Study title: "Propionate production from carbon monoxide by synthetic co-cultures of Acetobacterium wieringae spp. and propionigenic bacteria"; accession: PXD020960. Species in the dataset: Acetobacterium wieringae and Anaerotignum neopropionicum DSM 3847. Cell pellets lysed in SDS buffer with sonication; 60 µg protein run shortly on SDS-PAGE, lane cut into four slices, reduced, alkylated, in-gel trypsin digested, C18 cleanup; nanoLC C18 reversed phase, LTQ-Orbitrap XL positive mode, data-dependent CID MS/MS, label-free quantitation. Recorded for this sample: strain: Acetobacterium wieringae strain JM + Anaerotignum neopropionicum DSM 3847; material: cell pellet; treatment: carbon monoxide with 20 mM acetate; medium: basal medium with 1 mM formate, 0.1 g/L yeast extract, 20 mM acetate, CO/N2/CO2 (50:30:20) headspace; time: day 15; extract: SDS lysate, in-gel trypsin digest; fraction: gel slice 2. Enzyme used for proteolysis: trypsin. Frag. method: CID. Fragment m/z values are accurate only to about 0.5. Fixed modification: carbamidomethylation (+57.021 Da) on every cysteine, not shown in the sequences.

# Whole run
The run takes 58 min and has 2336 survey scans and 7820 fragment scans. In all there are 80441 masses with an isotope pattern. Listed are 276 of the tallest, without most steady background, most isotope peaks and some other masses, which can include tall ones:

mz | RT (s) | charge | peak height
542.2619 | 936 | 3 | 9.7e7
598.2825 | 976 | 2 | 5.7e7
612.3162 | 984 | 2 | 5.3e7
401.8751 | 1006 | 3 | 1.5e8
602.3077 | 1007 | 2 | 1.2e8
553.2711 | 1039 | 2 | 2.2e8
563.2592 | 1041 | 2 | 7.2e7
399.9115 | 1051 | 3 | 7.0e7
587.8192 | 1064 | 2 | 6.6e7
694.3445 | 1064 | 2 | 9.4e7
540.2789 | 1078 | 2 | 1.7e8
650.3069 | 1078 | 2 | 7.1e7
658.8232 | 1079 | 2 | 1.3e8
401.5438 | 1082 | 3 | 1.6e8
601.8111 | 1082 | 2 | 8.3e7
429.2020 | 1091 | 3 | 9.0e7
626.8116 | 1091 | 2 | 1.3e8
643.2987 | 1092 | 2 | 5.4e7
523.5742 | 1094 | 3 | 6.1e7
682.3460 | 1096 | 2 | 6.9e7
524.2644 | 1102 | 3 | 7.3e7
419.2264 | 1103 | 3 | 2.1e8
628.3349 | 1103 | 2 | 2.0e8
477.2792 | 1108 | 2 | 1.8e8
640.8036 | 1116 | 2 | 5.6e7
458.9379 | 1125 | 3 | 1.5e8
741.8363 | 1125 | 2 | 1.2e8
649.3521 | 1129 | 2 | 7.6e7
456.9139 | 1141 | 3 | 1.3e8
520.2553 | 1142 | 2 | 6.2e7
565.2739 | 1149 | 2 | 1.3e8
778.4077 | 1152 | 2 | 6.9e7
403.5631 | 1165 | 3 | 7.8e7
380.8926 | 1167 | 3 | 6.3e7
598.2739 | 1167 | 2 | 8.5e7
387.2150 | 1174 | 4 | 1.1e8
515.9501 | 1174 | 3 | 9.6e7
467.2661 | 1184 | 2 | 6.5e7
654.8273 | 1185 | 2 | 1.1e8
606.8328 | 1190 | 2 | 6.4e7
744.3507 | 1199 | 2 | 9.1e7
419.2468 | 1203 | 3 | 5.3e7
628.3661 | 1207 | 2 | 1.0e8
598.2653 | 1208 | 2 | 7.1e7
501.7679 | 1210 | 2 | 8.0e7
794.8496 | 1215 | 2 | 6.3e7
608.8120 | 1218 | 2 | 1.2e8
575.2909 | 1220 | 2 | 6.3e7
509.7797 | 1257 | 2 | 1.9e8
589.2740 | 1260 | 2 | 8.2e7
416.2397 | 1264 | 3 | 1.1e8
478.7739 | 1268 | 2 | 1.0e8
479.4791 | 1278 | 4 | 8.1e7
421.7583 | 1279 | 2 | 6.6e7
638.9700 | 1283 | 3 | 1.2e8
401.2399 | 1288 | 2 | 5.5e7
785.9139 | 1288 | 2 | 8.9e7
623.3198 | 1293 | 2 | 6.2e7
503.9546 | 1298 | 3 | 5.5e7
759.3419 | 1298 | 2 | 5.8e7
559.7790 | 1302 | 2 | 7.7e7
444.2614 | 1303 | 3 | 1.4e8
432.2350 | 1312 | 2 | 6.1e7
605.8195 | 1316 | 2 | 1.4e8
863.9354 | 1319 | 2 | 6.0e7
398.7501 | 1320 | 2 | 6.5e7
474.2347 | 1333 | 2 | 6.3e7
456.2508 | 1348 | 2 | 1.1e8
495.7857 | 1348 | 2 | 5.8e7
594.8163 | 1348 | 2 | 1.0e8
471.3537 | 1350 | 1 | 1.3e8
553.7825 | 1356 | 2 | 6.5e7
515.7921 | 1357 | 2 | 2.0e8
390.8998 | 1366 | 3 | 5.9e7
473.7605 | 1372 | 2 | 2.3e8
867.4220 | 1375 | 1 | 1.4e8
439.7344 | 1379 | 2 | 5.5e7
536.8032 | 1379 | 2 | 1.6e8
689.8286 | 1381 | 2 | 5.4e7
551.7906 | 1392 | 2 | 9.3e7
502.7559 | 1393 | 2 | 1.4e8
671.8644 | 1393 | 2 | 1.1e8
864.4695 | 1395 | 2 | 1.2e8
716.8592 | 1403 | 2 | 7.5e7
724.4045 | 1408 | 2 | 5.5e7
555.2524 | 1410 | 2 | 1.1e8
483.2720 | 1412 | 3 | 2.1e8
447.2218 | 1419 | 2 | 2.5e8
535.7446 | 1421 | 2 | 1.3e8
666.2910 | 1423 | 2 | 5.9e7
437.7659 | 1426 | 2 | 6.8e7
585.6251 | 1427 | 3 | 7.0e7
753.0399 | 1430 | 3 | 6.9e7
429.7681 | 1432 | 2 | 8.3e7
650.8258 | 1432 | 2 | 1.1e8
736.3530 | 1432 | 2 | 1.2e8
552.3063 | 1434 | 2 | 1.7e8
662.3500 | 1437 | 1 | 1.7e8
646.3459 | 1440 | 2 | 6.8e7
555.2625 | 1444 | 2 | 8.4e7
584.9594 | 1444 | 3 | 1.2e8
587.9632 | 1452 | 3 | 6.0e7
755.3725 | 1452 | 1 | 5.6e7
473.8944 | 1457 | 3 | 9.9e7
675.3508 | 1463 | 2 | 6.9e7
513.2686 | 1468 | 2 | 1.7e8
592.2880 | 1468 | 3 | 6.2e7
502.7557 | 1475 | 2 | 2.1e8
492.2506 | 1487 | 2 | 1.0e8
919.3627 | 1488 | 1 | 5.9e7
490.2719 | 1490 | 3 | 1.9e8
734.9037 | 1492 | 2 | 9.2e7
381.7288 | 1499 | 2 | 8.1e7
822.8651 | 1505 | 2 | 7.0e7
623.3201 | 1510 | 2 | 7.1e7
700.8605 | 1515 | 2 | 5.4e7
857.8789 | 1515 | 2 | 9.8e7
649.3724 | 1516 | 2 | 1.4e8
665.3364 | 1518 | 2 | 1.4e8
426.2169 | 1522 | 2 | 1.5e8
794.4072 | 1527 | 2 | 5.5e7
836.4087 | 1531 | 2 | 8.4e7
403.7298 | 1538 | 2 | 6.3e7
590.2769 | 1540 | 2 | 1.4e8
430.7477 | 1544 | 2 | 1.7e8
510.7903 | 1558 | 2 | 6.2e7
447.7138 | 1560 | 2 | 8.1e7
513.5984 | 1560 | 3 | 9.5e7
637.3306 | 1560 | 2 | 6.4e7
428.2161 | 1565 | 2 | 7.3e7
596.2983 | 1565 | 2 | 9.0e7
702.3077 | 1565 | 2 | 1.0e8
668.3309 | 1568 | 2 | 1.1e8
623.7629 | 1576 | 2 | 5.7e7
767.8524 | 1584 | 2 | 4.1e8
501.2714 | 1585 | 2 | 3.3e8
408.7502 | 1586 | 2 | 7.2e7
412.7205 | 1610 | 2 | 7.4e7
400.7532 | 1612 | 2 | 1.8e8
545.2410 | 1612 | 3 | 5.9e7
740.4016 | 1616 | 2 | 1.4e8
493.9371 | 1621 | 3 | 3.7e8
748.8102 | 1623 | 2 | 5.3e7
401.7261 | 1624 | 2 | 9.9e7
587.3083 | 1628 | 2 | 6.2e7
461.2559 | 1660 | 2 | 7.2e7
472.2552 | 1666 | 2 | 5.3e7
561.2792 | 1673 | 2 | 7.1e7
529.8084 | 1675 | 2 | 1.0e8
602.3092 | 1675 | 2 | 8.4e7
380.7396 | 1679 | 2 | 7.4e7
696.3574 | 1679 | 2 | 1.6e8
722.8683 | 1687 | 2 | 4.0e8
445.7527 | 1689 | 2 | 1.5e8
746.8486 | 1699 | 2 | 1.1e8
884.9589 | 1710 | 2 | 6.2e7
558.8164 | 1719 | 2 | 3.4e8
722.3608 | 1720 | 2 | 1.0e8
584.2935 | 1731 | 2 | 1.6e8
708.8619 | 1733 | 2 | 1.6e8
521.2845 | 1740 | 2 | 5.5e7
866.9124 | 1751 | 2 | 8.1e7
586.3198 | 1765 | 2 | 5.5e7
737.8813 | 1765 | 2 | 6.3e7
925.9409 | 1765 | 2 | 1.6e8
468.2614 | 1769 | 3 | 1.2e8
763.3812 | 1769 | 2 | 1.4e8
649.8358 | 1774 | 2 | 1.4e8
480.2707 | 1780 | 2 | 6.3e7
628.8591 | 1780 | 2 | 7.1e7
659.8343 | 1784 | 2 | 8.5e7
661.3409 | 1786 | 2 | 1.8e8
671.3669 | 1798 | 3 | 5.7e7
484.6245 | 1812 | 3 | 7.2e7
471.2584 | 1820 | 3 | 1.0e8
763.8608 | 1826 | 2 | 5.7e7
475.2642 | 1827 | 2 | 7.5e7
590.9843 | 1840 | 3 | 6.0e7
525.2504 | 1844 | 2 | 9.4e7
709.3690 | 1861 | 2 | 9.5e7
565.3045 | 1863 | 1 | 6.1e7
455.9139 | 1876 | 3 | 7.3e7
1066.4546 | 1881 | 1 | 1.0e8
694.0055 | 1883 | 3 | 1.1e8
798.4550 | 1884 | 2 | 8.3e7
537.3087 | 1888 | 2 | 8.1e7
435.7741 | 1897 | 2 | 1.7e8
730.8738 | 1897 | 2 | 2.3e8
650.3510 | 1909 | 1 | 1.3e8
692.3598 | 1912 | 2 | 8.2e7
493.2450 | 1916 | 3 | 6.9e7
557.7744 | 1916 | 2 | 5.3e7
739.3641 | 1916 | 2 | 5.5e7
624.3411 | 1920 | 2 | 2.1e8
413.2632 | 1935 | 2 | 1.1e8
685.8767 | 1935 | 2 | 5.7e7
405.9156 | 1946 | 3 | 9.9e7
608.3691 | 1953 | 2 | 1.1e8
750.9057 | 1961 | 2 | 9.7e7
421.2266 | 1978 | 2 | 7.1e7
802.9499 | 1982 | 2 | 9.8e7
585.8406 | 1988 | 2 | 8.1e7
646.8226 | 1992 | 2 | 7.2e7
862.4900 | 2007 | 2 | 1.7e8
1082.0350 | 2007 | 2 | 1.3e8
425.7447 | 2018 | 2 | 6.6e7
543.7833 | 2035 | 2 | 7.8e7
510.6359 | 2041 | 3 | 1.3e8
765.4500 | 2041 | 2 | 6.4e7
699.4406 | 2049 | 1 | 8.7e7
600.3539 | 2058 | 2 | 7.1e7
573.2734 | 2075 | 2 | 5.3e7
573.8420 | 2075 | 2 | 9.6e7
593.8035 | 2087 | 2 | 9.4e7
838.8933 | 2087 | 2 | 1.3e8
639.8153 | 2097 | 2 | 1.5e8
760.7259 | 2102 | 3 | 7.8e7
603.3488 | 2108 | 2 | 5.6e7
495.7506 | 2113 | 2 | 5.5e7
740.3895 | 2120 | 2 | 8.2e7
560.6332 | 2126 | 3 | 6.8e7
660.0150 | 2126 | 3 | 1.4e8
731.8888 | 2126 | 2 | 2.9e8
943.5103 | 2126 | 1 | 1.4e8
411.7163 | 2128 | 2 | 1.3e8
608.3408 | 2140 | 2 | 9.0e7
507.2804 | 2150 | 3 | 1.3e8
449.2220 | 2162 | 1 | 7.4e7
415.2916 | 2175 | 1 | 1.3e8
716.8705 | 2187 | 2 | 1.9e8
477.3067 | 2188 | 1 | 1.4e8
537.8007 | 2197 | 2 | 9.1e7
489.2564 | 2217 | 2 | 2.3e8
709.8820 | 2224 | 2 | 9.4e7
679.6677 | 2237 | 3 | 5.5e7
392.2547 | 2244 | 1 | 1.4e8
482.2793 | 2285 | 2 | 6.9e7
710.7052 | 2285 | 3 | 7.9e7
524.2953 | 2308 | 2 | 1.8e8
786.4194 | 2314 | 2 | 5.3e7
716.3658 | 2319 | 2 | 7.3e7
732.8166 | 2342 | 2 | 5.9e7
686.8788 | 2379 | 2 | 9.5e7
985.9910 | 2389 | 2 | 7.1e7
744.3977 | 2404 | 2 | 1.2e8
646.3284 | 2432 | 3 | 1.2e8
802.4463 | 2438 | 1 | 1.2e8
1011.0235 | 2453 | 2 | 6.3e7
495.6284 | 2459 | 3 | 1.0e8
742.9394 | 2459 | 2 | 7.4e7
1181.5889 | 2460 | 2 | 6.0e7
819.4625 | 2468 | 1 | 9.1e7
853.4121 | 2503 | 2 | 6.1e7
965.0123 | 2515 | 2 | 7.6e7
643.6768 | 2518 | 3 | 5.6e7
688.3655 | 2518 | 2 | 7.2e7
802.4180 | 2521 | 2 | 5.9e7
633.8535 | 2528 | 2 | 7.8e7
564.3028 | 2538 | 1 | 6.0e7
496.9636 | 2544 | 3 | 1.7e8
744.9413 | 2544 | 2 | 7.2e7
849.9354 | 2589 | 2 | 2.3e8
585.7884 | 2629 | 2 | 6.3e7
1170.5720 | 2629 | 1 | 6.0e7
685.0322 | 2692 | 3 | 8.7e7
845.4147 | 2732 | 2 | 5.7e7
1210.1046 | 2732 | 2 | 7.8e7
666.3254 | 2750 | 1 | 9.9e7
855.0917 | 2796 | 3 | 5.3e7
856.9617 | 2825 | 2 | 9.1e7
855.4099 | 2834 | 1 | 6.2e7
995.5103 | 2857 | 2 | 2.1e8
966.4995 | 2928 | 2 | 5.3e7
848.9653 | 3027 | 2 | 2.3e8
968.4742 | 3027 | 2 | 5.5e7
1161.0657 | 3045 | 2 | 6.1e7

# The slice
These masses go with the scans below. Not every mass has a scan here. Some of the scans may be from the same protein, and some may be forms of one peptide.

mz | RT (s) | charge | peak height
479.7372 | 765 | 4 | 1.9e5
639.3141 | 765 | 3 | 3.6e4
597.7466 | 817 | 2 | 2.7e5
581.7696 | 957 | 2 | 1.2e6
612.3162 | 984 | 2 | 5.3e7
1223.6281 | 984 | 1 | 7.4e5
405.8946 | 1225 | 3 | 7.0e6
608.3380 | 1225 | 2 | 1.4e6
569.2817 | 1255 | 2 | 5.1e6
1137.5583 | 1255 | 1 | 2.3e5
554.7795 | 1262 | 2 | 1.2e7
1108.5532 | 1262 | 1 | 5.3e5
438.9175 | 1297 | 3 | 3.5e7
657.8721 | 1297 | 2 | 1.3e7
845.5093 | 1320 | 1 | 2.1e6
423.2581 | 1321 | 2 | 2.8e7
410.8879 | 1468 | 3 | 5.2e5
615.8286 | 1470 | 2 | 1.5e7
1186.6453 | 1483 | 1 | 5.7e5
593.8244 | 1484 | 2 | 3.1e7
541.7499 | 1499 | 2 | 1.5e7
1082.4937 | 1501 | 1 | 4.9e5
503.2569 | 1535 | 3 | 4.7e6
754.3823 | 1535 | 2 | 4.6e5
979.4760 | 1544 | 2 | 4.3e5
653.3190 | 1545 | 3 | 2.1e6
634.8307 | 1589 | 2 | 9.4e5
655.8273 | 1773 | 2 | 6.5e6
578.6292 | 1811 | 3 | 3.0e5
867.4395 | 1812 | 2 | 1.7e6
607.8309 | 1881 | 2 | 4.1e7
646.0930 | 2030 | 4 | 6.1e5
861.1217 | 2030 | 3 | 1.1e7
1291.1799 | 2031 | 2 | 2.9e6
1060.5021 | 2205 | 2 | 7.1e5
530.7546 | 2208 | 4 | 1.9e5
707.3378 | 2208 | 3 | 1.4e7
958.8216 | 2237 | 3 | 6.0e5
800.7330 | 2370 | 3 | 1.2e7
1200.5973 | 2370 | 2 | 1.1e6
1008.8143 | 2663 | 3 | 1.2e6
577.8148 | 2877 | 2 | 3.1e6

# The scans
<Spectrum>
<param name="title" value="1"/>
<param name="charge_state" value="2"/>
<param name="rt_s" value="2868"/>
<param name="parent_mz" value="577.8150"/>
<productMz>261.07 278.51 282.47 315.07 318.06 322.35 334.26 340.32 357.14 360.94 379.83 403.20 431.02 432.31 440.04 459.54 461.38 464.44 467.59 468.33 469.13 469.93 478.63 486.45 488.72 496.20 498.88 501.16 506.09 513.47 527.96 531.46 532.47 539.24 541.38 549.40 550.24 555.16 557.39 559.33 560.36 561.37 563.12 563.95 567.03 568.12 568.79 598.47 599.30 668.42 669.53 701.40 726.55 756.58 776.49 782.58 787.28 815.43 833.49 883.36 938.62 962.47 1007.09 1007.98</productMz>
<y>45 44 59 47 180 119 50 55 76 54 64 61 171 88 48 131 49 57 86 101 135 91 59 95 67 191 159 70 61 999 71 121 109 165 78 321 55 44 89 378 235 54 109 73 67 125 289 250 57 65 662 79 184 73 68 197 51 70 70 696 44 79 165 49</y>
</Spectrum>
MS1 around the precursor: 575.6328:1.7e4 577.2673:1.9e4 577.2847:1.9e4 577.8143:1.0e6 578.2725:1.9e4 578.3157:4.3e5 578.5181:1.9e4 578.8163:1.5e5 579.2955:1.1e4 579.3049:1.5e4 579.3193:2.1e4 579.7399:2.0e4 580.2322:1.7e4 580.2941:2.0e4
Hits: {"TGITIAEFFR": "99%"}
From: V-type ATP synthase alpha chain (ntpA, A0A136WD36, Anaerotignum neopropionicum)
Peak annotations:
669.53  y5
568.79  parent-H2O 2+
598.47  y4
782.58  y6
498.88  y8 2+
322.35  y2
468.33  b5-H2O
486.45  b5
557.39  b6
833.49  b8
668.42  b7-H2O
599.30  y4 isotope

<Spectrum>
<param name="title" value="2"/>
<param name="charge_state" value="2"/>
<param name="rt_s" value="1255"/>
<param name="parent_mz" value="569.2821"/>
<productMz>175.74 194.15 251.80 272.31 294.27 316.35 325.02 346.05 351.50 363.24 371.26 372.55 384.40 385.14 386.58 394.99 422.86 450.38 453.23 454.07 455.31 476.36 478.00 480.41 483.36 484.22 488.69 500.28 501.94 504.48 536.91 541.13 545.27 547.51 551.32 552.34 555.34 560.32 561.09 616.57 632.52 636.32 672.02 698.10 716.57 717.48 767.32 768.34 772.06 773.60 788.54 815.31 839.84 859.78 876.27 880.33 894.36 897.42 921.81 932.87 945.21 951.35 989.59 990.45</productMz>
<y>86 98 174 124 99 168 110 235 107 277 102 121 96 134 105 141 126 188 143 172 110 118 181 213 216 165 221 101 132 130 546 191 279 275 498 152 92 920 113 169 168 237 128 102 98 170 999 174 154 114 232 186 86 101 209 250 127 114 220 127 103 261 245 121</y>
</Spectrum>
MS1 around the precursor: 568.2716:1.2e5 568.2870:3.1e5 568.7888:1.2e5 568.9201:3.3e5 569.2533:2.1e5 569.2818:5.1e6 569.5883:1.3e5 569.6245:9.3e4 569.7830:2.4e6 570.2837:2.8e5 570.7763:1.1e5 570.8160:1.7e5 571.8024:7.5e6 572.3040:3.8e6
Hits: {"SVALMADSTSR": "99%"}
From: V-type ATP synthase alpha chain (ntpA, A0A136WD36, Anaerotignum neopropionicum)
Peak annotations:
767.32  y7
560.32  parent-H2O 2+
363.24  y3
951.35  y9
880.33  y8
636.32  y6
876.27  b9
450.38  y4
768.34  y7 isotope
476.36  y9 2+
371.26  b4
384.40  y7 2+
555.34  b6-H2O

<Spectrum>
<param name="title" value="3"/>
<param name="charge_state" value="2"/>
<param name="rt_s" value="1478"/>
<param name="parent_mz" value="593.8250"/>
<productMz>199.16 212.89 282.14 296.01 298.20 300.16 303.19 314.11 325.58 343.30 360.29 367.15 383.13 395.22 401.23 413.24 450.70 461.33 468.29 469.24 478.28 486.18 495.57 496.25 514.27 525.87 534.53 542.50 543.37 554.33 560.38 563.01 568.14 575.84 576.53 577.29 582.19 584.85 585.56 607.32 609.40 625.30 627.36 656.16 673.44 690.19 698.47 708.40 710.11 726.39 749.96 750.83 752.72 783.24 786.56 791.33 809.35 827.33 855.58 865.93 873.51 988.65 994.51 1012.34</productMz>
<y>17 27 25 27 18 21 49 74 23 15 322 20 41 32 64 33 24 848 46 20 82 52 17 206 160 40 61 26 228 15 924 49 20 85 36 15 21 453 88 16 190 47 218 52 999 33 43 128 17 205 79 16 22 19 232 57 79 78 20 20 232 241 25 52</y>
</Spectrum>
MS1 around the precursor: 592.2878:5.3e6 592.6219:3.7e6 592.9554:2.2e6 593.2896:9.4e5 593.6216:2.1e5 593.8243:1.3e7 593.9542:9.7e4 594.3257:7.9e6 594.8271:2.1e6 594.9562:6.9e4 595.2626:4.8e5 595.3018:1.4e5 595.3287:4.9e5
Hits: {"TPDSLLVTGQR": "99%"}
From: V-type ATP synthase alpha chain (ntpA, A0A136WD36, Anaerotignum neopropionicum)
Peak annotations:
673.44  y6
560.38  y5
461.33  y4
584.85  parent-H2O 2+
360.29  y3
988.65  y9
786.56  y7
873.51  y8
543.37  y5-NH3 or y10 2+
627.36  b6
496.25  b5-H2O
726.39  b7
609.40  b6-H2O
514.27  b5
708.40  b7-H2O
314.11  b3
401.23  b4
303.19  y2
698.47  a7
383.13  b4-H2O
994.51  b10-H2O
855.58  y8-H2O
199.16  b2

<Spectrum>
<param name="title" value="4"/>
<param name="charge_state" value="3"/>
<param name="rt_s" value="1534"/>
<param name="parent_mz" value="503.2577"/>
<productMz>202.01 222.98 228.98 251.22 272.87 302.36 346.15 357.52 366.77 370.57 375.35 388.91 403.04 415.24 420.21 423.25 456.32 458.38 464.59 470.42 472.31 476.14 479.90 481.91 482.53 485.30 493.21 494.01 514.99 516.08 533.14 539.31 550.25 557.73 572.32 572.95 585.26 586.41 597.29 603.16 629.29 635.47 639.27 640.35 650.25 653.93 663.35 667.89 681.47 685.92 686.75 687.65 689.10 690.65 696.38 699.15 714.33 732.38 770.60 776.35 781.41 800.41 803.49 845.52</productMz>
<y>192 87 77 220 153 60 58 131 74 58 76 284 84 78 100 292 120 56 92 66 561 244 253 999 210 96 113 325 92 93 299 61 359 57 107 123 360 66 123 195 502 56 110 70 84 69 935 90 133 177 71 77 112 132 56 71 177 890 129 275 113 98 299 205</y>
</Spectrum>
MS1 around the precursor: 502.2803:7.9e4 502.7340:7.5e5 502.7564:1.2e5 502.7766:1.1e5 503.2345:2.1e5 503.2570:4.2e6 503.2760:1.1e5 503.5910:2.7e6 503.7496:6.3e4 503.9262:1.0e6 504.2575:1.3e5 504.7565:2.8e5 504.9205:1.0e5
Hits: {"HLIGEIIEM[Oxidation]HGDK": "99%"}
From: V-type ATP synthase alpha chain (ntpA, A0A136WD36, Anaerotignum neopropionicum)
Peak annotations:
663.35  b6
732.38  y6
629.29  y11 2+
550.25  b5
423.25  y7 2+
388.91  b7 2+
776.35  b7
479.90  y8 2+
251.22  b2
845.52  y7
603.16  y5
685.92  y12 2+
681.47  b12 2+
572.95  y10 2+
456.32  y4
366.77  y6 2+
346.15  b3-H2O

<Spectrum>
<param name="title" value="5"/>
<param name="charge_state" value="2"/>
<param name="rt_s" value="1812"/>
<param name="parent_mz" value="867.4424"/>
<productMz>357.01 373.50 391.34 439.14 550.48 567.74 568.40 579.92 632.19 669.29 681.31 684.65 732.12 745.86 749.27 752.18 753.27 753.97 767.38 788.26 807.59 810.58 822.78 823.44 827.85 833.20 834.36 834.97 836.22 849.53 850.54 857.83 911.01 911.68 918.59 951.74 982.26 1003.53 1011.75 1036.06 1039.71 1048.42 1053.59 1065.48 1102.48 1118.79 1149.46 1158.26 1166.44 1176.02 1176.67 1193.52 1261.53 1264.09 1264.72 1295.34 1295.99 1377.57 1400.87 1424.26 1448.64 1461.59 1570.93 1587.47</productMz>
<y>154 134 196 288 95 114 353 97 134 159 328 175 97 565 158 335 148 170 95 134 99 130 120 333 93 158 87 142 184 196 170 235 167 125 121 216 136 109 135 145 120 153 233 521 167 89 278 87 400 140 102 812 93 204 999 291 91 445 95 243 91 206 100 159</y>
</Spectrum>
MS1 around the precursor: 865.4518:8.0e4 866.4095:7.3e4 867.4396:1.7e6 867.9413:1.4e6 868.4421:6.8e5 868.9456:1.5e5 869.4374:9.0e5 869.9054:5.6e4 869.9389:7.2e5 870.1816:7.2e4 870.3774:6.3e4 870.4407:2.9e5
Hits: {"DQLLAQNQAALEEYK": "99%"}
From: Peptidoglycan DD-metalloendopeptidase family protein (FXB42_08485, A0A5D0WNI5, Acetobacterium wieringae)
Peak annotations:
1264.72  y11
1193.52  y10
745.86  y13 2+
1065.48  y9
1377.57  y12
1166.44  b11
568.40  y4
752.18  y6
823.44  y7
681.31  y5
439.14  y3
1149.46  b11-NH3
1053.59  b10
669.29  b6
357.01  b3
1048.42  y9-NH3
753.27  y6 isotope
982.26  b9

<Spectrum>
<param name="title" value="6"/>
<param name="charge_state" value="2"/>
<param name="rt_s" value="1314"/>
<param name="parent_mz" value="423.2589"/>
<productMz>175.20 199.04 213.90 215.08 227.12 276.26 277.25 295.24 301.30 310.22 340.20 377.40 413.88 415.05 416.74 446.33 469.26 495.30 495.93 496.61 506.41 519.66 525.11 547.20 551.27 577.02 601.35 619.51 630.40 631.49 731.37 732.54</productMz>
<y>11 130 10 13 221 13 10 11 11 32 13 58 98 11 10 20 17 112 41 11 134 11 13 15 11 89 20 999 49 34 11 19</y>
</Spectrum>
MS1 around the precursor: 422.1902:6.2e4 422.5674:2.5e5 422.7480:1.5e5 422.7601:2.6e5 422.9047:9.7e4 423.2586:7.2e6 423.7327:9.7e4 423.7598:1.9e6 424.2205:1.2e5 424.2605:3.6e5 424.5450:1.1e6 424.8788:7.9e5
Hits: {"LILETTR": "99%"}
From: V-type ATP synthase alpha chain (ntpA, A0A136WD36, Anaerotignum neopropionicum)
Peak annotations:
619.51  y5
227.12  b2
506.41  y4
199.04  a2
377.40  y3
310.22  y5 2+
601.35  y5-H2O

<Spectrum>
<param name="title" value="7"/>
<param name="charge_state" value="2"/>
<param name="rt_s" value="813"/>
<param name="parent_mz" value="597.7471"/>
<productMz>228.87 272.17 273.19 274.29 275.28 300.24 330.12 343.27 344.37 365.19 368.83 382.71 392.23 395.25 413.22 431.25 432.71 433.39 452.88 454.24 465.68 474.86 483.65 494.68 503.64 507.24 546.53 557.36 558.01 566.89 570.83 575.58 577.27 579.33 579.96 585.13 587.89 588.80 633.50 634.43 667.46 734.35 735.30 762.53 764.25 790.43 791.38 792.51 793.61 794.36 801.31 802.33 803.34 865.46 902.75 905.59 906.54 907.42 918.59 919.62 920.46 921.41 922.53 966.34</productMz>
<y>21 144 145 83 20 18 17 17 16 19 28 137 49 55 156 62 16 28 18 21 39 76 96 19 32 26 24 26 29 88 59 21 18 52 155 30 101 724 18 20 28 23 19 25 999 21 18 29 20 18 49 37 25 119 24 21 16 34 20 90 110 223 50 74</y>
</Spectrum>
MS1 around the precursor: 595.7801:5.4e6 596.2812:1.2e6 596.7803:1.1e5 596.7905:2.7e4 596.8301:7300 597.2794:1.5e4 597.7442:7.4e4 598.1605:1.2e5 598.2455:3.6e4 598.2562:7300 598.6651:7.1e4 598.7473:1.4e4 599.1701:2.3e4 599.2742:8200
Hits: {"LDTTPCDCGR": "99%"}
From: a variant or close relative of Phenylacetate-coenzyme A ligase (ACWI_22450, A0A1F2PG52, Acetobacterium wieringae)
Peak annotations:
764.25  y6
588.80  parent-H2O 2+
413.22  b4-H2O
382.71  y6 2+
865.46  y7
483.65  y8 2+
966.34  y8
431.25  b4
392.23  y3
433.39  y7 2+
507.24  y4

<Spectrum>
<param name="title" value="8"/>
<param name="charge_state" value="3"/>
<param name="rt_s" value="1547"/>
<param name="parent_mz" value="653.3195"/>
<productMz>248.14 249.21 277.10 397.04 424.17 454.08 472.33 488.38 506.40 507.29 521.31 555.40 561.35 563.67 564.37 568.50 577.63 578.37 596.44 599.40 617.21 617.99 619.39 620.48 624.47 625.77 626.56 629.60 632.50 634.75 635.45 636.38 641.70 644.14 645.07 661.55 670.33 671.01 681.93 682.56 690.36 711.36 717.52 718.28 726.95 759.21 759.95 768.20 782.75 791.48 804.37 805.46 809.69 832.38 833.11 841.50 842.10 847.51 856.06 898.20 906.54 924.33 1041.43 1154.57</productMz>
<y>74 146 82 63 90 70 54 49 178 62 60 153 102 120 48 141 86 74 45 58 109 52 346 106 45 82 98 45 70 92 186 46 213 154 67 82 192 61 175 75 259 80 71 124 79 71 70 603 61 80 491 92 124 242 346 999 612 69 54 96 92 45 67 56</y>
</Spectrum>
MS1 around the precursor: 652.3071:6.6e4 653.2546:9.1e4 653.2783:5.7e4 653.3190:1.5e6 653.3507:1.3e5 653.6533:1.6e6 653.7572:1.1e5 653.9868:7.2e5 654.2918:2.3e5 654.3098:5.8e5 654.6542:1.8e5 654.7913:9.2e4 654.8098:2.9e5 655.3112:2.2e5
Hits: {"YIM[Oxidation]TADKDSLNALEETK": "99%"}
From: Peptidoglycan DD-metalloendopeptidase family protein (FXB42_08485, A0A5D0WNI5, Acetobacterium wieringae)
Peak annotations:
841.50  y15 2+
768.20  y14 2+
804.37  y7
619.39  y5
690.36  y6
832.38  y15-H2O 2+
670.33  b12 2+
506.40  y4
681.93  y12 2+
249.21  a2
620.48  y5 isotope
561.35  y15 3+
898.20  y16 2+
906.54  b16 2+
805.46  y7 isotope
634.75  b11 2+
424.17  b3
577.63  b10 2+
625.77  b11-H2O 2+
277.10  b2
661.55  b12-H2O 2+
711.36  b6
791.48  b14 2+
726.95  b13 2+
248.14  y2
717.52  y13 2+
1041.43  b9
521.31  b9 2+
1154.57  b10
856.06  b15 2+
488.38  y4-H2O
624.47  y11 2+
596.44  b5

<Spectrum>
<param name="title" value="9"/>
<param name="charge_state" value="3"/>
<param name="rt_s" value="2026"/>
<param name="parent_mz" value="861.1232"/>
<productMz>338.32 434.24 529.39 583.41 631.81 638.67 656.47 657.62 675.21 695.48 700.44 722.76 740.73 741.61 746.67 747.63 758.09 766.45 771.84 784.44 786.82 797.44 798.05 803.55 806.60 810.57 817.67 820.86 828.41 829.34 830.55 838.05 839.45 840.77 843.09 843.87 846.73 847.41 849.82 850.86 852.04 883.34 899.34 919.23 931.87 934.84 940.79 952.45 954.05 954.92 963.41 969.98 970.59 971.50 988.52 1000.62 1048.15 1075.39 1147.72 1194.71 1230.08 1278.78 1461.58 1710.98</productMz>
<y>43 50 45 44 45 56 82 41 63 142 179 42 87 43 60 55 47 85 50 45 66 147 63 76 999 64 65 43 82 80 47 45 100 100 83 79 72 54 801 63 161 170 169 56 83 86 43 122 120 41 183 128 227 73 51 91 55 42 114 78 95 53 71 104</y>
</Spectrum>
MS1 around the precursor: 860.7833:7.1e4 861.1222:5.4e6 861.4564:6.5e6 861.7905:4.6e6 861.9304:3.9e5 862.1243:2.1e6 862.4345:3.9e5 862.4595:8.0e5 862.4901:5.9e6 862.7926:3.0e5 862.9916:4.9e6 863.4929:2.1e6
Hits: {"VGTLTAIGAVSPPGGDTSEPVSQATLR": "90%"}
From: V-type ATP synthase alpha chain (ntpA, A0A136WD36, Anaerotignum neopropionicum)
Peak annotations:
806.60  y16 2+
849.82  y17 2+
970.59  b11
963.41  y20 2+
700.44  y14-H2O 2+
883.34  b10
899.34  y18 2+
797.44  y16-H2O 2+
695.48  b8-H2O
952.45  b11-H2O
954.05  b21 2+
1147.72  b25 2+
1710.98  b19
1000.62  y9
934.84  y19 2+
766.45  b9-H2O
656.47  b7
971.50  b11 isotope
1278.78  b15
988.52  b22-H2O 2+
758.09  y15 2+
784.44  b9
338.32  y6 2+
657.62  b7 isotope

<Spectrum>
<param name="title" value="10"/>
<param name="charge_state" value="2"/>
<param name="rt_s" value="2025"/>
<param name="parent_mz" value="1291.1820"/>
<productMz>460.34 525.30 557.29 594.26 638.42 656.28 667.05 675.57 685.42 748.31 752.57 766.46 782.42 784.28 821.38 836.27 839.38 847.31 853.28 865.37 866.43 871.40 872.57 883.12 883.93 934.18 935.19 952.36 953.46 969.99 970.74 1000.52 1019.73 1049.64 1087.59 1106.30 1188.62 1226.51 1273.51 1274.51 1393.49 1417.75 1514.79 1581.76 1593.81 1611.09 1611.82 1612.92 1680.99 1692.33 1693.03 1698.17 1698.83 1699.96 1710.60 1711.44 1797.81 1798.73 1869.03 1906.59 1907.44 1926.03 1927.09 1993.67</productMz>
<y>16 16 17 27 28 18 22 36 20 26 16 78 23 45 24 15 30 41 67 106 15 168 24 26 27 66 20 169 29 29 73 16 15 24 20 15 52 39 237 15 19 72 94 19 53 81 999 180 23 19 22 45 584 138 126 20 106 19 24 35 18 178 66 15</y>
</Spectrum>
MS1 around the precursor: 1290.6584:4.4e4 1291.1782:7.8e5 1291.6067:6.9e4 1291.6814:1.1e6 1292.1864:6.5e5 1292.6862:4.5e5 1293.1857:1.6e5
The same neutral mass as scan 9, in a different charge state and at about the same time. Recurring here: that scan's b9, b11, b19 and y9.
Hits: {"VGTLTAIGAVSPPGGDTSEPVSQATLR": "99%"}
From: V-type ATP synthase alpha chain (ntpA, A0A136WD36, Anaerotignum neopropionicum)
Peak annotations:
1611.82  y16
1698.83  y17
1612.92  y16 isotope
1926.03  y20
952.36  b11-H2O
871.40  y8
1699.96  y17 isotope
1710.60  b19
1797.81  y18
865.37  b10-H2O
1514.79  y15
766.46  b9-H2O
970.74  b11
1417.75  y14
1927.09  y20 isotope
1593.81  y16-H2O
1188.62  y11
784.28  b9
675.57  y6
953.46  b11-H2O isotope
638.42  b7-H2O
1869.03  y19
872.57  y8 isotope
1049.64  b12-H2O
1680.99  y17-H2O
1693.03  b19-H2O
1087.59  y10
1711.44  b19 isotope
1581.76  b18
1798.73  y18 isotope
460.34  y4
1000.52  y9
525.30  b6-H2O
866.43  b10-H2O isotope

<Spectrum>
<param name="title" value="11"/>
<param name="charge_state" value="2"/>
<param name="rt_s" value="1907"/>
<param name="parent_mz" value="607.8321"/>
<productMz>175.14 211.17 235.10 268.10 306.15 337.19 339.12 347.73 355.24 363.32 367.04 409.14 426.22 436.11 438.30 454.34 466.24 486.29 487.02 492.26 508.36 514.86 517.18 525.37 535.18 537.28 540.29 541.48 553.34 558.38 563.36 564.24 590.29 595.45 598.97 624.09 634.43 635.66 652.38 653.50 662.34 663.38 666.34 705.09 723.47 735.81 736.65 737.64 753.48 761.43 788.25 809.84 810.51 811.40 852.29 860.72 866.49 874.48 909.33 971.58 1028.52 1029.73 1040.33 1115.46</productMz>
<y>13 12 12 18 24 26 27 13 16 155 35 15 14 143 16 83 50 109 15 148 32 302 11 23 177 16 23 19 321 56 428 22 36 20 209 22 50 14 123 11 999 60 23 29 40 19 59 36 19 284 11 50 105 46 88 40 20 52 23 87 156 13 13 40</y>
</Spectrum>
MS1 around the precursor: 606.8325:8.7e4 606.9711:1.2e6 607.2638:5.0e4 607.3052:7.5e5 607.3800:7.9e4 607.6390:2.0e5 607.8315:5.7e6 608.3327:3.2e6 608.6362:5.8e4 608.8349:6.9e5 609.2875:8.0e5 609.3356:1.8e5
Hits: {"VSGPLVVAEGMR": "99%"}
From: V-type ATP synthase alpha chain (ntpA, A0A136WD36, Anaerotignum neopropionicum)
Peak annotations:
662.34  y6
563.36  y5
553.34  b6
514.86  y10 2+
761.43  y7
598.97  parent-H2O 2+
1028.52  y10
363.32  y3
492.26  y4
652.38  b7
486.29  y9 2+
971.58  y9
454.34  b5
663.38  y6 isotope
558.38  y11 2+
874.48  y8
634.43  b7-H2O
723.47  b8
1115.46  y11
306.15  y2
525.37  a6
564.24  y5 isotope
175.14  y1
653.50  b7 isotope

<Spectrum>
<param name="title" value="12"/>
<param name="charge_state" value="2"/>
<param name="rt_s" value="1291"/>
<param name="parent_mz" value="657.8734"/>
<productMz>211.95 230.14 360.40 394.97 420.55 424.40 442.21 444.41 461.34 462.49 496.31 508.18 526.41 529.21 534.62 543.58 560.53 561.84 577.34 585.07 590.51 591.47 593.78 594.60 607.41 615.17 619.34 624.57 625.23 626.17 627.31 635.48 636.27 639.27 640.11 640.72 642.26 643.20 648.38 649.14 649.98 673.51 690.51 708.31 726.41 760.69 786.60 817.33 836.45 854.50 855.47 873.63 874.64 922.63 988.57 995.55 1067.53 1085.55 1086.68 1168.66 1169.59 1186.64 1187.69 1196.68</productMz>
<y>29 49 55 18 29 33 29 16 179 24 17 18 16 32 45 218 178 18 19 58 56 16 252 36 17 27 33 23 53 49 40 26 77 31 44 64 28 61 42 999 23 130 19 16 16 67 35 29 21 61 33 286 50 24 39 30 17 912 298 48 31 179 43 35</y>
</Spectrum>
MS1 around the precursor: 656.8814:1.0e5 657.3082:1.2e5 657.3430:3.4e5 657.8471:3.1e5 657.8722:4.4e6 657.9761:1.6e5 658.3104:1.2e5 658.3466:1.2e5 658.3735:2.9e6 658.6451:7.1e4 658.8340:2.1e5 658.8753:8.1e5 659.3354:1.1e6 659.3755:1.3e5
Against scan 3, the neutral mass is about 128.10 Da heavier. Recurring here: scan 3's y3, y4, y5, y6, y7, y8 and y9. Shifted by that mass: scan 3's b3 to 442.21 (b4 here), b4 to 529.21 (b5 here), b5 to 642.26 (b6 here), b7 to 854.50 (b8 here).
Hits: {"KTPDSLLVTGQR": "99%"}
From: V-type ATP synthase alpha chain (ntpA, A0A136WD36, Anaerotignum neopropionicum)
Peak annotations:
649.14  parent-H2O 2+
1085.55  y10
1086.68  y10 isotope
873.63  y8
593.78  y11 2+
543.58  y10 2+
461.34  y4
1186.64  y11
560.53  y5
673.51  y6
854.50  b8
360.40  y3
874.64  y8 isotope
230.14  b2
1168.66  y11-H2O
1187.69  y11 isotope
988.57  y9
786.60  y7
424.40  b4-H2O
529.21  b5
1169.59  y11-H2O isotope
995.55  b10-NH3
442.21  b4
642.26  b6
462.49  y4 isotope
624.57  b6-H2O
836.45  b8-H2O

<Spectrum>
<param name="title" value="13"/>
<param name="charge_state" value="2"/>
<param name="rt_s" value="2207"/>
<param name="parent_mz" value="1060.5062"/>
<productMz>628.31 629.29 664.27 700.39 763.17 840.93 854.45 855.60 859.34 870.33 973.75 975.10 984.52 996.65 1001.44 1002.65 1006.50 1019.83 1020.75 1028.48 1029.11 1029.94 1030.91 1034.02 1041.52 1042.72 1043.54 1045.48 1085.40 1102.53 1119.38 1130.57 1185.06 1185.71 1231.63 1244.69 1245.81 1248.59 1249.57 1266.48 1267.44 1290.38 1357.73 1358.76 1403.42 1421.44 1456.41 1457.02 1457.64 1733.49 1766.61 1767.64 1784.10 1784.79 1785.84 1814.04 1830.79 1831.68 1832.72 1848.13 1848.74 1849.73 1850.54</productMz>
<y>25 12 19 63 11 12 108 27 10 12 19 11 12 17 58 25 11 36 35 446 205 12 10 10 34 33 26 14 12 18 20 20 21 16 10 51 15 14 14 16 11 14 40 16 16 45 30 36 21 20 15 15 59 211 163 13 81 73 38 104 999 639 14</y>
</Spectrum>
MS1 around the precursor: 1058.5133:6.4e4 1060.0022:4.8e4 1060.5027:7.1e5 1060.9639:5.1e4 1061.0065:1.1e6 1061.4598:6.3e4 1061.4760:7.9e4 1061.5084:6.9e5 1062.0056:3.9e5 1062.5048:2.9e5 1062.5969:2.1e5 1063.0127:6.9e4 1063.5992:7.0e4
Hits: {"GNEM[Oxidation]TDVLNEFPELKDPR": "99%"}
From: V-type ATP synthase alpha chain (ntpA, A0A136WD36, Anaerotignum neopropionicum)
Peak annotations:
1848.74  b16
1849.73  b16 isotope
854.45  y7
1830.79  b16-H2O
1001.44  y8
1244.69  y10
1357.73  y11
855.60  y7 isotope
628.31  y5
1358.76  y11 isotope
1245.81  y10 isotope
629.29  y5 isotope

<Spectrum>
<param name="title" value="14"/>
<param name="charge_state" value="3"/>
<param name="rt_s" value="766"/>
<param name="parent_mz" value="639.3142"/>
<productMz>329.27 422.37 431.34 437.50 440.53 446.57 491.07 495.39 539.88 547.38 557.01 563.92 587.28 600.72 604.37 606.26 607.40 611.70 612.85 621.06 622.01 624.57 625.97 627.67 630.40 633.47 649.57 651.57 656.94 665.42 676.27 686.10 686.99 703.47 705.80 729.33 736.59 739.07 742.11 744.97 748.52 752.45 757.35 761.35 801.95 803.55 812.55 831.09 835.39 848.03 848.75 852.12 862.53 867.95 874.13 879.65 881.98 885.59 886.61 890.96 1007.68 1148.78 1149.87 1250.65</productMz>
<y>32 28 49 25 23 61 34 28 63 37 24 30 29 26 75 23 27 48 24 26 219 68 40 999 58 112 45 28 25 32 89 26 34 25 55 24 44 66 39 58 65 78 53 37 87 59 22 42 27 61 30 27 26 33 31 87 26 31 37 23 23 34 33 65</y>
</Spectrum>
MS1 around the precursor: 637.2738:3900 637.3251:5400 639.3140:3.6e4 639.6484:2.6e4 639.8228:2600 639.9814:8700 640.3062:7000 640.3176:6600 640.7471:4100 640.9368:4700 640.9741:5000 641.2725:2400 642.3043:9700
Hits: {"QNANHTATAQEKAEFAGK": "99%"}
From: Methyl-accepting chemotaxis protein IV (tap_2, A0A136WES7, Anaerotignum neopropionicum)
Peak annotations:
622.01  y6
633.47  parent-H2O 3+
676.27  y13 2+
879.65  y8
801.95  y15 2+
1250.65  y12
539.88  y10 2+
744.97  y14 2+
625.97  y12 2+
422.37  y4

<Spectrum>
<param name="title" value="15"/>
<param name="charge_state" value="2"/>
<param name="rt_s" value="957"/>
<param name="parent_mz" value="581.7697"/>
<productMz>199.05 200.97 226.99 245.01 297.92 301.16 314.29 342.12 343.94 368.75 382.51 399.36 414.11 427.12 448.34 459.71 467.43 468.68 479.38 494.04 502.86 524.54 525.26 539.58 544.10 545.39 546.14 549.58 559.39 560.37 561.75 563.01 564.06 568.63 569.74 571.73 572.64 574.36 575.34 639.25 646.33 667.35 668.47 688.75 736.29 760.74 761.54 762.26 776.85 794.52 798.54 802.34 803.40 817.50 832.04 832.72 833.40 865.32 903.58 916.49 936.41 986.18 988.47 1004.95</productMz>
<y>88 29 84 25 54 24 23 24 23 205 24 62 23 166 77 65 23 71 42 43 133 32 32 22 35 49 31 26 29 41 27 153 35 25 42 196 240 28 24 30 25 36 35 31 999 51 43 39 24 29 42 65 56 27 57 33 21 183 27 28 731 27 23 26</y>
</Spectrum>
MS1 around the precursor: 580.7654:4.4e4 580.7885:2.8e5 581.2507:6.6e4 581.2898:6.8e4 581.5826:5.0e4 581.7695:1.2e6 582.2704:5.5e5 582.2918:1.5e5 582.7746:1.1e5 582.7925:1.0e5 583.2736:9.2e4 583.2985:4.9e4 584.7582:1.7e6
Hits: {"IIAEPCSCGR": "99%"}
From: Phenylacetate-coenzyme A ligase (ACWI_22450, A0A1F2PG52, Acetobacterium wieringae)
Peak annotations:
736.29  y6
936.41  y8
572.64  parent-H2O 2+
368.75  y6 2+
865.32  y7
427.12  b4
199.05  a2
226.99  b2
479.38  y4
639.25  y5
988.47  b9

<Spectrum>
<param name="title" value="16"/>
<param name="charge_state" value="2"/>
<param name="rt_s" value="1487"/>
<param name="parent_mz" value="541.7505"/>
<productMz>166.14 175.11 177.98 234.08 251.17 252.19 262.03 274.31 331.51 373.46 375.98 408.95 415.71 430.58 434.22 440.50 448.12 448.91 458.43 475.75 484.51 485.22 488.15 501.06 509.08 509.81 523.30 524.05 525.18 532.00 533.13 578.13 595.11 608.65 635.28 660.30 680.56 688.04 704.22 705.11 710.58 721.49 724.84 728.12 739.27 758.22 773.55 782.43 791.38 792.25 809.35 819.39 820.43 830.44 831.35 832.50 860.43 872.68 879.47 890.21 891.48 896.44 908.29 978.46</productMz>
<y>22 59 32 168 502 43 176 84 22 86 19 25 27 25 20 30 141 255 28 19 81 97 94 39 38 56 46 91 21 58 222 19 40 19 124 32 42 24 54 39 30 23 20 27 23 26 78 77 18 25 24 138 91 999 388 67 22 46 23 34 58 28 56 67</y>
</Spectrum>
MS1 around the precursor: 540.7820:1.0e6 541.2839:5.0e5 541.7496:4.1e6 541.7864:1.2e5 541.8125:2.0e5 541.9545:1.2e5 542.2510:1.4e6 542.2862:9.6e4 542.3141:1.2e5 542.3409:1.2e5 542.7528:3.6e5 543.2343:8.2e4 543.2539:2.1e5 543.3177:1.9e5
Hits: {"DANM[Oxidation]FDVVR": "99%"}
From: V-type ATP synthase alpha chain (ntpA, A0A136WD36, Anaerotignum neopropionicum)
Peak annotations:
448.91  y7 2+
448.12  b4
635.28  y5
488.15  y4
373.46  y3
274.31  y2
484.51  y8 2+
782.43  y6
175.11  y1
891.48  b8-NH3
908.29  b8
595.11  b5
890.21  b8-H2O
896.44  y7
792.25  b7-NH3
809.35  b7
879.47  y7-NH3
578.13  b5-NH3
791.38  b7-H2O

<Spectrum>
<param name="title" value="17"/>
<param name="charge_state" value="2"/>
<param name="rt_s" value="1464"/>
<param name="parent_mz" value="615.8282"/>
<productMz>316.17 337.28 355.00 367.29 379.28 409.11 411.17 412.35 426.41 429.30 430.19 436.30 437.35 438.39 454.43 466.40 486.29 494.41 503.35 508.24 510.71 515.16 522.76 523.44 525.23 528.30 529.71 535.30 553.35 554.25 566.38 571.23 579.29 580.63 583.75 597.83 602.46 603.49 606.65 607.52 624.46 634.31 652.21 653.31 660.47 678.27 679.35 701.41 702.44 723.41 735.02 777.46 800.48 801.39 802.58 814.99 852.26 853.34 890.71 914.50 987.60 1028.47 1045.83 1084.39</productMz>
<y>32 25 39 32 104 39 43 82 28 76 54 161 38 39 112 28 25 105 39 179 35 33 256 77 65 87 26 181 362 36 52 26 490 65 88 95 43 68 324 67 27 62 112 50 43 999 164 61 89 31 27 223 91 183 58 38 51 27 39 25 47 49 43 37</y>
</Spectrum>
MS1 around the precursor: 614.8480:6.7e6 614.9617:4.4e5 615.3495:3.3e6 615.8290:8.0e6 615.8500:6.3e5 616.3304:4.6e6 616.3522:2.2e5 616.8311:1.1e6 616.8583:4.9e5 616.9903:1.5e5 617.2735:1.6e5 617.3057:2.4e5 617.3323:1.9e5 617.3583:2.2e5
Compared with scan 11, the neutral mass is about 15.99 Da heavier. Recurring here: that scan's b5, b6, b7 and b8. Moved by the same mass: scan 11's y3 to 379.28, y4 to 508.24, y5 to 579.29, y6 to 678.27, y7 to 777.46.
Hits: {"VSGPLVVAEGM[Oxidation]R": "99%"}
From: V-type ATP synthase alpha chain (ntpA, A0A136WD36, Anaerotignum neopropionicum)
Peak annotations:
678.27  y6
579.29  y5
553.35  b6
606.65  parent-H2O 2+
522.76  y10 2+
777.46  y7
535.30  b6-H2O
508.24  y4
679.35  y6 isotope
436.30  b5-H2O
652.21  b7
454.43  b5
494.41  y9 2+
379.28  y3
653.31  b7 isotope
987.60  y9
660.47  y6-H2O
437.35  b5-H2O isotope
554.25  b6 isotope
723.41  b8
426.41  a5

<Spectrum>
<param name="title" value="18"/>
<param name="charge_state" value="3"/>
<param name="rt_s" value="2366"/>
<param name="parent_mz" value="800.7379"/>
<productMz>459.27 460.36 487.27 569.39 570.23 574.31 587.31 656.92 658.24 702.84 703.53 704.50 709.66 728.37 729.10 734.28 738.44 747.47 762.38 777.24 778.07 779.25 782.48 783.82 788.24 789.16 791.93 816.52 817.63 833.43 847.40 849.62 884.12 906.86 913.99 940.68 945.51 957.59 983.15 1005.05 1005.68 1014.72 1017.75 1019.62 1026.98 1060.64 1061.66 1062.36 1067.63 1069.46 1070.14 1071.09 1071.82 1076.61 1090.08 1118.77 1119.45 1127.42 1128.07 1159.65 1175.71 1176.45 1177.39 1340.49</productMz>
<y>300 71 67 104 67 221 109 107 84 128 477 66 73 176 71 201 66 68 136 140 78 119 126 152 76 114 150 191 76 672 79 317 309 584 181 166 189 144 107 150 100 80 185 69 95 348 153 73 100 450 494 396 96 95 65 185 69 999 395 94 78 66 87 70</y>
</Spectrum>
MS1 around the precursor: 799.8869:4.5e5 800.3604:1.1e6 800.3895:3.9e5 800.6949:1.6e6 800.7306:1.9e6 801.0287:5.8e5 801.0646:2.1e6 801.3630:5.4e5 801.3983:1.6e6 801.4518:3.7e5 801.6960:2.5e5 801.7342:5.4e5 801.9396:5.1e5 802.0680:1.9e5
Hits: {"YVEELNVDKSYDEIESNIIK": "99%"}
From: V-type ATP synthase alpha chain (ntpA, A0A136WD36, Anaerotignum neopropionicum)
Peak annotations:
1127.42  b19 2+
703.53  y6
1069.46  y18 2+
1060.64  y9
849.62  b14 2+
884.12  y15 2+
574.31  y5
816.52  y7
945.51  y8
913.99  b15 2+
728.37  b12 2+
940.68  y16 2+
1061.66  y9 isotope
1005.05  y17 2+
957.59  b16 2+
777.24  y13 2+
1159.65  b10-H2O
1014.72  b17 2+
847.40  b7
817.63  y7 isotope
1340.49  b11
487.27  y4
704.50  y6 isotope

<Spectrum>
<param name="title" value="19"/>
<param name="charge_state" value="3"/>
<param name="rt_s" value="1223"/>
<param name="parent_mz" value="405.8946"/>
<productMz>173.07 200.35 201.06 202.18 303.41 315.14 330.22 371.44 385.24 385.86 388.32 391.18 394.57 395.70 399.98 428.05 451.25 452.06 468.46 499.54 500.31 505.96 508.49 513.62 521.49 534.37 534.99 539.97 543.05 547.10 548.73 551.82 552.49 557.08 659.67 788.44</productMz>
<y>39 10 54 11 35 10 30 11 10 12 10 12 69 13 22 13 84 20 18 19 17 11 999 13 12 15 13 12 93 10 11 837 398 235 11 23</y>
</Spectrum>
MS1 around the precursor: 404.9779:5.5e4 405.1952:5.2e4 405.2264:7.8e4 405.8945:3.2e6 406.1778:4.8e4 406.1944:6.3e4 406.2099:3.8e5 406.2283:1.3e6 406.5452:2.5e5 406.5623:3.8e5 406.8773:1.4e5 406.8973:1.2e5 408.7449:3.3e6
Hits: {"ISNLENLEKR": "99%"}
From: Phenylacetate-coenzyme A ligase (ACWI_22450, A0A1F2PG52, Acetobacterium wieringae)
Peak annotations:
508.49  y8 2+
551.82  y9 2+
557.08  b5
543.05  y9-H2O 2+ or y9-NH3 2+
451.25  y7 2+
394.57  y6 2+
201.06  b2
173.07  a2
303.41  y2
330.22  y5 2+
788.44  y6
399.98  parent-H2O 3+

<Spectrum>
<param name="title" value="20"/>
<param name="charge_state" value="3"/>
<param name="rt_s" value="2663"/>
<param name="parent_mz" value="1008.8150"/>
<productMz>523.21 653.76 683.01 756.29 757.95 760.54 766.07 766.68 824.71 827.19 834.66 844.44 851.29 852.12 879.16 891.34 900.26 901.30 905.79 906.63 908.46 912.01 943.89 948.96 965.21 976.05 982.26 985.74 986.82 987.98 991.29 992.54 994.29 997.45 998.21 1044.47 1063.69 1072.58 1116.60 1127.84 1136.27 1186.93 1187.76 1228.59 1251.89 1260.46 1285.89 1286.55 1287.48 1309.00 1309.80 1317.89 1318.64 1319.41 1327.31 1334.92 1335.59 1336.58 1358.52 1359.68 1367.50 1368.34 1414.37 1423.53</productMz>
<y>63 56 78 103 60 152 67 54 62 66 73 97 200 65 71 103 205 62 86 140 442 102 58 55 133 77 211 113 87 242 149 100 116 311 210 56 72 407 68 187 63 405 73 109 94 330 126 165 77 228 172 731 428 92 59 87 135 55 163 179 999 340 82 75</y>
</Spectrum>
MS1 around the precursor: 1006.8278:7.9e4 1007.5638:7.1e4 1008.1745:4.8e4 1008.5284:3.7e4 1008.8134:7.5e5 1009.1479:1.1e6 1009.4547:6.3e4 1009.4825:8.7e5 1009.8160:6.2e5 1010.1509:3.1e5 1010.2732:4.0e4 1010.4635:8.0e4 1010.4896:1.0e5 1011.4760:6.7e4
Hits: {"YQVDM[Oxidation]TQNTINGIEDEIGKVNEEVNR": "99%"}
From: Peptidoglycan DD-metalloendopeptidase family protein (FXB42_08485, A0A5D0WNI5, Acetobacterium wieringae)
Peak annotations:
1367.50  y24 2+
1317.89  y23 2+
1186.93  y21 2+
1260.46  y22 2+
982.26  b17-H2O 2+
851.29  y15 2+
1358.52  y24-H2O 2+
760.54  y6
991.29  b17 2+
912.01  y24 3+
879.16  y23 3+
766.07  y13 2+
1136.27  y20 2+
523.21  y9 2+

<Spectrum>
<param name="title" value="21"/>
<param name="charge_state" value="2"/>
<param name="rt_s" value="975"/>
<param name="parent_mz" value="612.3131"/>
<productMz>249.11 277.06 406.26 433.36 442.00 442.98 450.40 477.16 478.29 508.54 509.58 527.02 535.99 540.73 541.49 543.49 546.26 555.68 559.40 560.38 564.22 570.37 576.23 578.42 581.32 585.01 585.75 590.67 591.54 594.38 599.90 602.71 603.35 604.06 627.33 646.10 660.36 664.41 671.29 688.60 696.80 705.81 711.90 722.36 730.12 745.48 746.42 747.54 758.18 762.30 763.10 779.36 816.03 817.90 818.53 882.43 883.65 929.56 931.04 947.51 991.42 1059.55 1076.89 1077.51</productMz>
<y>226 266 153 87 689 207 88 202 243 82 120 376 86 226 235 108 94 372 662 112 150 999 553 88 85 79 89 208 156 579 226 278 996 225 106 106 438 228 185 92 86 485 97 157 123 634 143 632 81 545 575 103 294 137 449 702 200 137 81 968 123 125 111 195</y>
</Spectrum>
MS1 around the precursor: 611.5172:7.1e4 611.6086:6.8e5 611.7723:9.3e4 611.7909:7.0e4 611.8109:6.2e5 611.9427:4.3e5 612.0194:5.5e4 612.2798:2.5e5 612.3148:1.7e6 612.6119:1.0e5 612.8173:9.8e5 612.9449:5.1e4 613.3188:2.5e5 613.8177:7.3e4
Hits: {"LYEASGTNIQK": "90%"}
From: V-type ATP synthase alpha chain (ntpA, A0A136WD36, Anaerotignum neopropionicum)
Peak annotations:
947.51  y9
747.54  y7
818.53  y8
660.36  y6
555.68  y10 2+
277.06  b2
249.11  a2
477.16  b4
1077.51  b10
722.36  b7
406.26  b3
564.22  b5
1059.55  b10-H2O
546.26  b5-H2O

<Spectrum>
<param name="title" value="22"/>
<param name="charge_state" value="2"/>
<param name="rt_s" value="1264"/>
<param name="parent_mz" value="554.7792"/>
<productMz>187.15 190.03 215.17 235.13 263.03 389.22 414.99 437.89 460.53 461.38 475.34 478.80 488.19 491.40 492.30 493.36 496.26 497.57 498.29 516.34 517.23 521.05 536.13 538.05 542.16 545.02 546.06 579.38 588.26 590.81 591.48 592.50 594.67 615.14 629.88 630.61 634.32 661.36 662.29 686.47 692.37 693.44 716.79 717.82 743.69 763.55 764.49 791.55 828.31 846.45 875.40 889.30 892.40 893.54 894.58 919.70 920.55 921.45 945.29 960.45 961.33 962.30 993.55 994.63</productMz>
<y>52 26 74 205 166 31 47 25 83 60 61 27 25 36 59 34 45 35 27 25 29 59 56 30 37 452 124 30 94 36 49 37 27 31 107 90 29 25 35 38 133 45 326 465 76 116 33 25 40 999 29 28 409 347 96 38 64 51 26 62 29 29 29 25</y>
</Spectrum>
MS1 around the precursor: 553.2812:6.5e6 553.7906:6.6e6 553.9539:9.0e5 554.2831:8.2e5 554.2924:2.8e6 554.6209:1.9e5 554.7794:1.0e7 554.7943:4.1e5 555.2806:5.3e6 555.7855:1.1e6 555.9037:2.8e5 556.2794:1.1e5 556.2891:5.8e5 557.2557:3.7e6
Hits: {"YVEELNVDK": "99%"}
From: V-type ATP synthase alpha chain (ntpA, A0A136WD36, Anaerotignum neopropionicum)
Peak annotations:
846.45  y7
235.13  a2
263.03  b2
588.26  y5
475.34  y4
828.31  y7-H2O
962.30  b8
634.32  b5

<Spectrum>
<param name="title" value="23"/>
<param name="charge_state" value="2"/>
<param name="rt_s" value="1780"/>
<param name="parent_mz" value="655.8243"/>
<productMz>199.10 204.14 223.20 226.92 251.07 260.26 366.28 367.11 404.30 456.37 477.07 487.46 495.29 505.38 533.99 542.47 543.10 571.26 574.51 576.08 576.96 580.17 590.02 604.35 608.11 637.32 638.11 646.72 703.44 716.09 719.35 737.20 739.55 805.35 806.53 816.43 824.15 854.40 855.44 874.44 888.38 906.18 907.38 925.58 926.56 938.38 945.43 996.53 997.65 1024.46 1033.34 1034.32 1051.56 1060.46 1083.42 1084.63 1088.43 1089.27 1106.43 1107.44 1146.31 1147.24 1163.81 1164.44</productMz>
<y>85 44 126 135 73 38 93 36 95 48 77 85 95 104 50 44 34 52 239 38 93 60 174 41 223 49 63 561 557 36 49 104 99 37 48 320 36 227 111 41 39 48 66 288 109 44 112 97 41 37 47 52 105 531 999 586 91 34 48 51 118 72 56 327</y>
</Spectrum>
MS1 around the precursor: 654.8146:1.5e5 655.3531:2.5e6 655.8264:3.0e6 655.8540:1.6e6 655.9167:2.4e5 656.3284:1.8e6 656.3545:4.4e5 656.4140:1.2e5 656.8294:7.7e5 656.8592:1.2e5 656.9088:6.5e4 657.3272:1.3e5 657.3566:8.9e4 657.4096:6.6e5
Relative to scan 18, this peptide measures about 1089.56 Da lighter. Recurring here: that scan's y4, y5, y6, y7, y8 and y9. Shifted by that mass: scan 18's b11 to 251.07 (b2 here).
Hits: {"SYDEIESNIIK": "99%"}
From: V-type ATP synthase alpha chain (ntpA, A0A136WD36, Anaerotignum neopropionicum)
Peak annotations:
646.72  parent-H2O 2+
703.44  y6
1060.46  y9
1164.44  b10
816.43  y7
574.51  y5
608.11  b5
223.20  a2
945.43  y8
1051.56  b9
737.20  b6
495.29  b4
366.28  b3
487.46  y4
477.07  b4-H2O
251.07  b2
580.17  a5
1034.32  b9-NH3
719.35  b6-H2O
1033.34  b9-H2O
938.38  b8
260.26  y2
824.15  b7

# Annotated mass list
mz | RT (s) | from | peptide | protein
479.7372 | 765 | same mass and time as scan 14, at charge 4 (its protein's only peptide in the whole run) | QNANHTATAQEKAEFAGK | Methyl-accepting chemotaxis protein IV (A0A136WES7) (rests on one peptide)
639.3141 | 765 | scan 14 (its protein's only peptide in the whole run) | QNANHTATAQEKAEFAGK | Methyl-accepting chemotaxis protein IV (A0A136WES7) (rests on one peptide)
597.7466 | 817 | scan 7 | LDTTPCDCGR | a variant or close relative of Phenylacetate-coenzyme A ligase (A0A1F2PG52)
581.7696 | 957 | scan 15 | IIAEPCSCGR | Phenylacetate-coenzyme A ligase (A0A1F2PG52)
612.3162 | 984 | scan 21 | LYEASGTNIQK | ntpA
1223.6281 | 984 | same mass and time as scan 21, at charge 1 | LYEASGTNIQK | ntpA
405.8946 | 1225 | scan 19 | ISNLENLEKR | Phenylacetate-coenzyme A ligase (A0A1F2PG52)
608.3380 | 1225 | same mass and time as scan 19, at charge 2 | ISNLENLEKR | Phenylacetate-coenzyme A ligase (A0A1F2PG52)
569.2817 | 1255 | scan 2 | SVALMADSTSR | ntpA
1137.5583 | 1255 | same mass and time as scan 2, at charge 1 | SVALMADSTSR | ntpA
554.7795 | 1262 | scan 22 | YVEELNVDK | ntpA
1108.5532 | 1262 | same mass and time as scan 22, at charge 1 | YVEELNVDK | ntpA
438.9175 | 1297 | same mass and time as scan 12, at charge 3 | KTPDSLLVTGQR | ntpA
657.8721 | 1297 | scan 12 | KTPDSLLVTGQR | ntpA
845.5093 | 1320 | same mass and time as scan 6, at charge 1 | LILETTR | ntpA
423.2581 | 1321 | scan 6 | LILETTR | ntpA
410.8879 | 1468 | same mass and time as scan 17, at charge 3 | VSGPLVVAEGM[Oxidation]R | ntpA
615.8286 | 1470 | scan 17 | VSGPLVVAEGM[Oxidation]R | ntpA
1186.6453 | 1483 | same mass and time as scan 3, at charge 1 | TPDSLLVTGQR | ntpA
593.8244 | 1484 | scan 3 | TPDSLLVTGQR | ntpA
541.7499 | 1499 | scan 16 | DANM[Oxidation]FDVVR | ntpA
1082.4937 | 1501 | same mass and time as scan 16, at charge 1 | DANM[Oxidation]FDVVR | ntpA
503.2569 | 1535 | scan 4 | HLIGEIIEM[Oxidation]HGDK | ntpA
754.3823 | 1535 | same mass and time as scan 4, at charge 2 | HLIGEIIEM[Oxidation]HGDK | ntpA
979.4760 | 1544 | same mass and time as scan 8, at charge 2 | YIM[Oxidation]TADKDSLNALEETK | Peptidoglycan DD-metalloendopeptidase family protein (A0A5D0WNI5)
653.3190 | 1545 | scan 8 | YIM[Oxidation]TADKDSLNALEETK | Peptidoglycan DD-metalloendopeptidase family protein (A0A5D0WNI5)
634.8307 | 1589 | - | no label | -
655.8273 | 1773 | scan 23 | SYDEIESNIIK | ntpA
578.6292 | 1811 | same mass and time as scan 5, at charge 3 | DQLLAQNQAALEEYK | Peptidoglycan DD-metalloendopeptidase family protein (A0A5D0WNI5)
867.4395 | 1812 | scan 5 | DQLLAQNQAALEEYK | Peptidoglycan DD-metalloendopeptidase family protein (A0A5D0WNI5)
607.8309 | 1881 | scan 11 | VSGPLVVAEGMR | ntpA
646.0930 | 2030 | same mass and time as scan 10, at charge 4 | VGTLTAIGAVSPPGGDTSEPVSQATLR | ntpA
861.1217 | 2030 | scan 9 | VGTLTAIGAVSPPGGDTSEPVSQATLR | ntpA
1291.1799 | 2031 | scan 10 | VGTLTAIGAVSPPGGDTSEPVSQATLR | ntpA
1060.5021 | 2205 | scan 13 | GNEM[Oxidation]TDVLNEFPELKDPR | ntpA
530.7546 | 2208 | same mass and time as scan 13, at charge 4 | GNEM[Oxidation]TDVLNEFPELKDPR | ntpA
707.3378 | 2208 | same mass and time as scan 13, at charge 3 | GNEM[Oxidation]TDVLNEFPELKDPR | ntpA
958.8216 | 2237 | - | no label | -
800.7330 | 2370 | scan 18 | YVEELNVDKSYDEIESNIIK | ntpA
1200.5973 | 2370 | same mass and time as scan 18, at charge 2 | YVEELNVDKSYDEIESNIIK | ntpA
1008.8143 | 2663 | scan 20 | YQVDM[Oxidation]TQNTINGIEDEIGKVNEEVNR | Peptidoglycan DD-metalloendopeptidase family protein (A0A5D0WNI5)
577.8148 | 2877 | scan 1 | TGITIAEFFR | ntpA

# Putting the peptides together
- Scans 1, 2, 3, 4, 6, 9, 10, 11, 12, 13, 16, 17, 18, 21, 22 and 23: 14 peptides of V-type ATP synthase alpha chain (ntpA, A0A136WD36, Anaerotignum neopropionicum). These scans cover residues 9-29, 34-46, 94-104, 203-214, 263-280, 309-318, 323-333, 381-407, 488-494 and 559-578 of its 591 residues.
- Scans 5, 8 and 20: 3 peptides of Peptidoglycan DD-metalloendopeptidase family protein (FXB42_08485, A0A5D0WNI5, Acetobacterium wieringae). These scans cover residues 45-70, 147-163 and 202-216 of its 409 residues.
- Scans 7, 15 and 19: 3 peptides of Phenylacetate-coenzyme A ligase (ACWI_22450, A0A1F2PG52, Acetobacterium wieringae) or of its close relatives.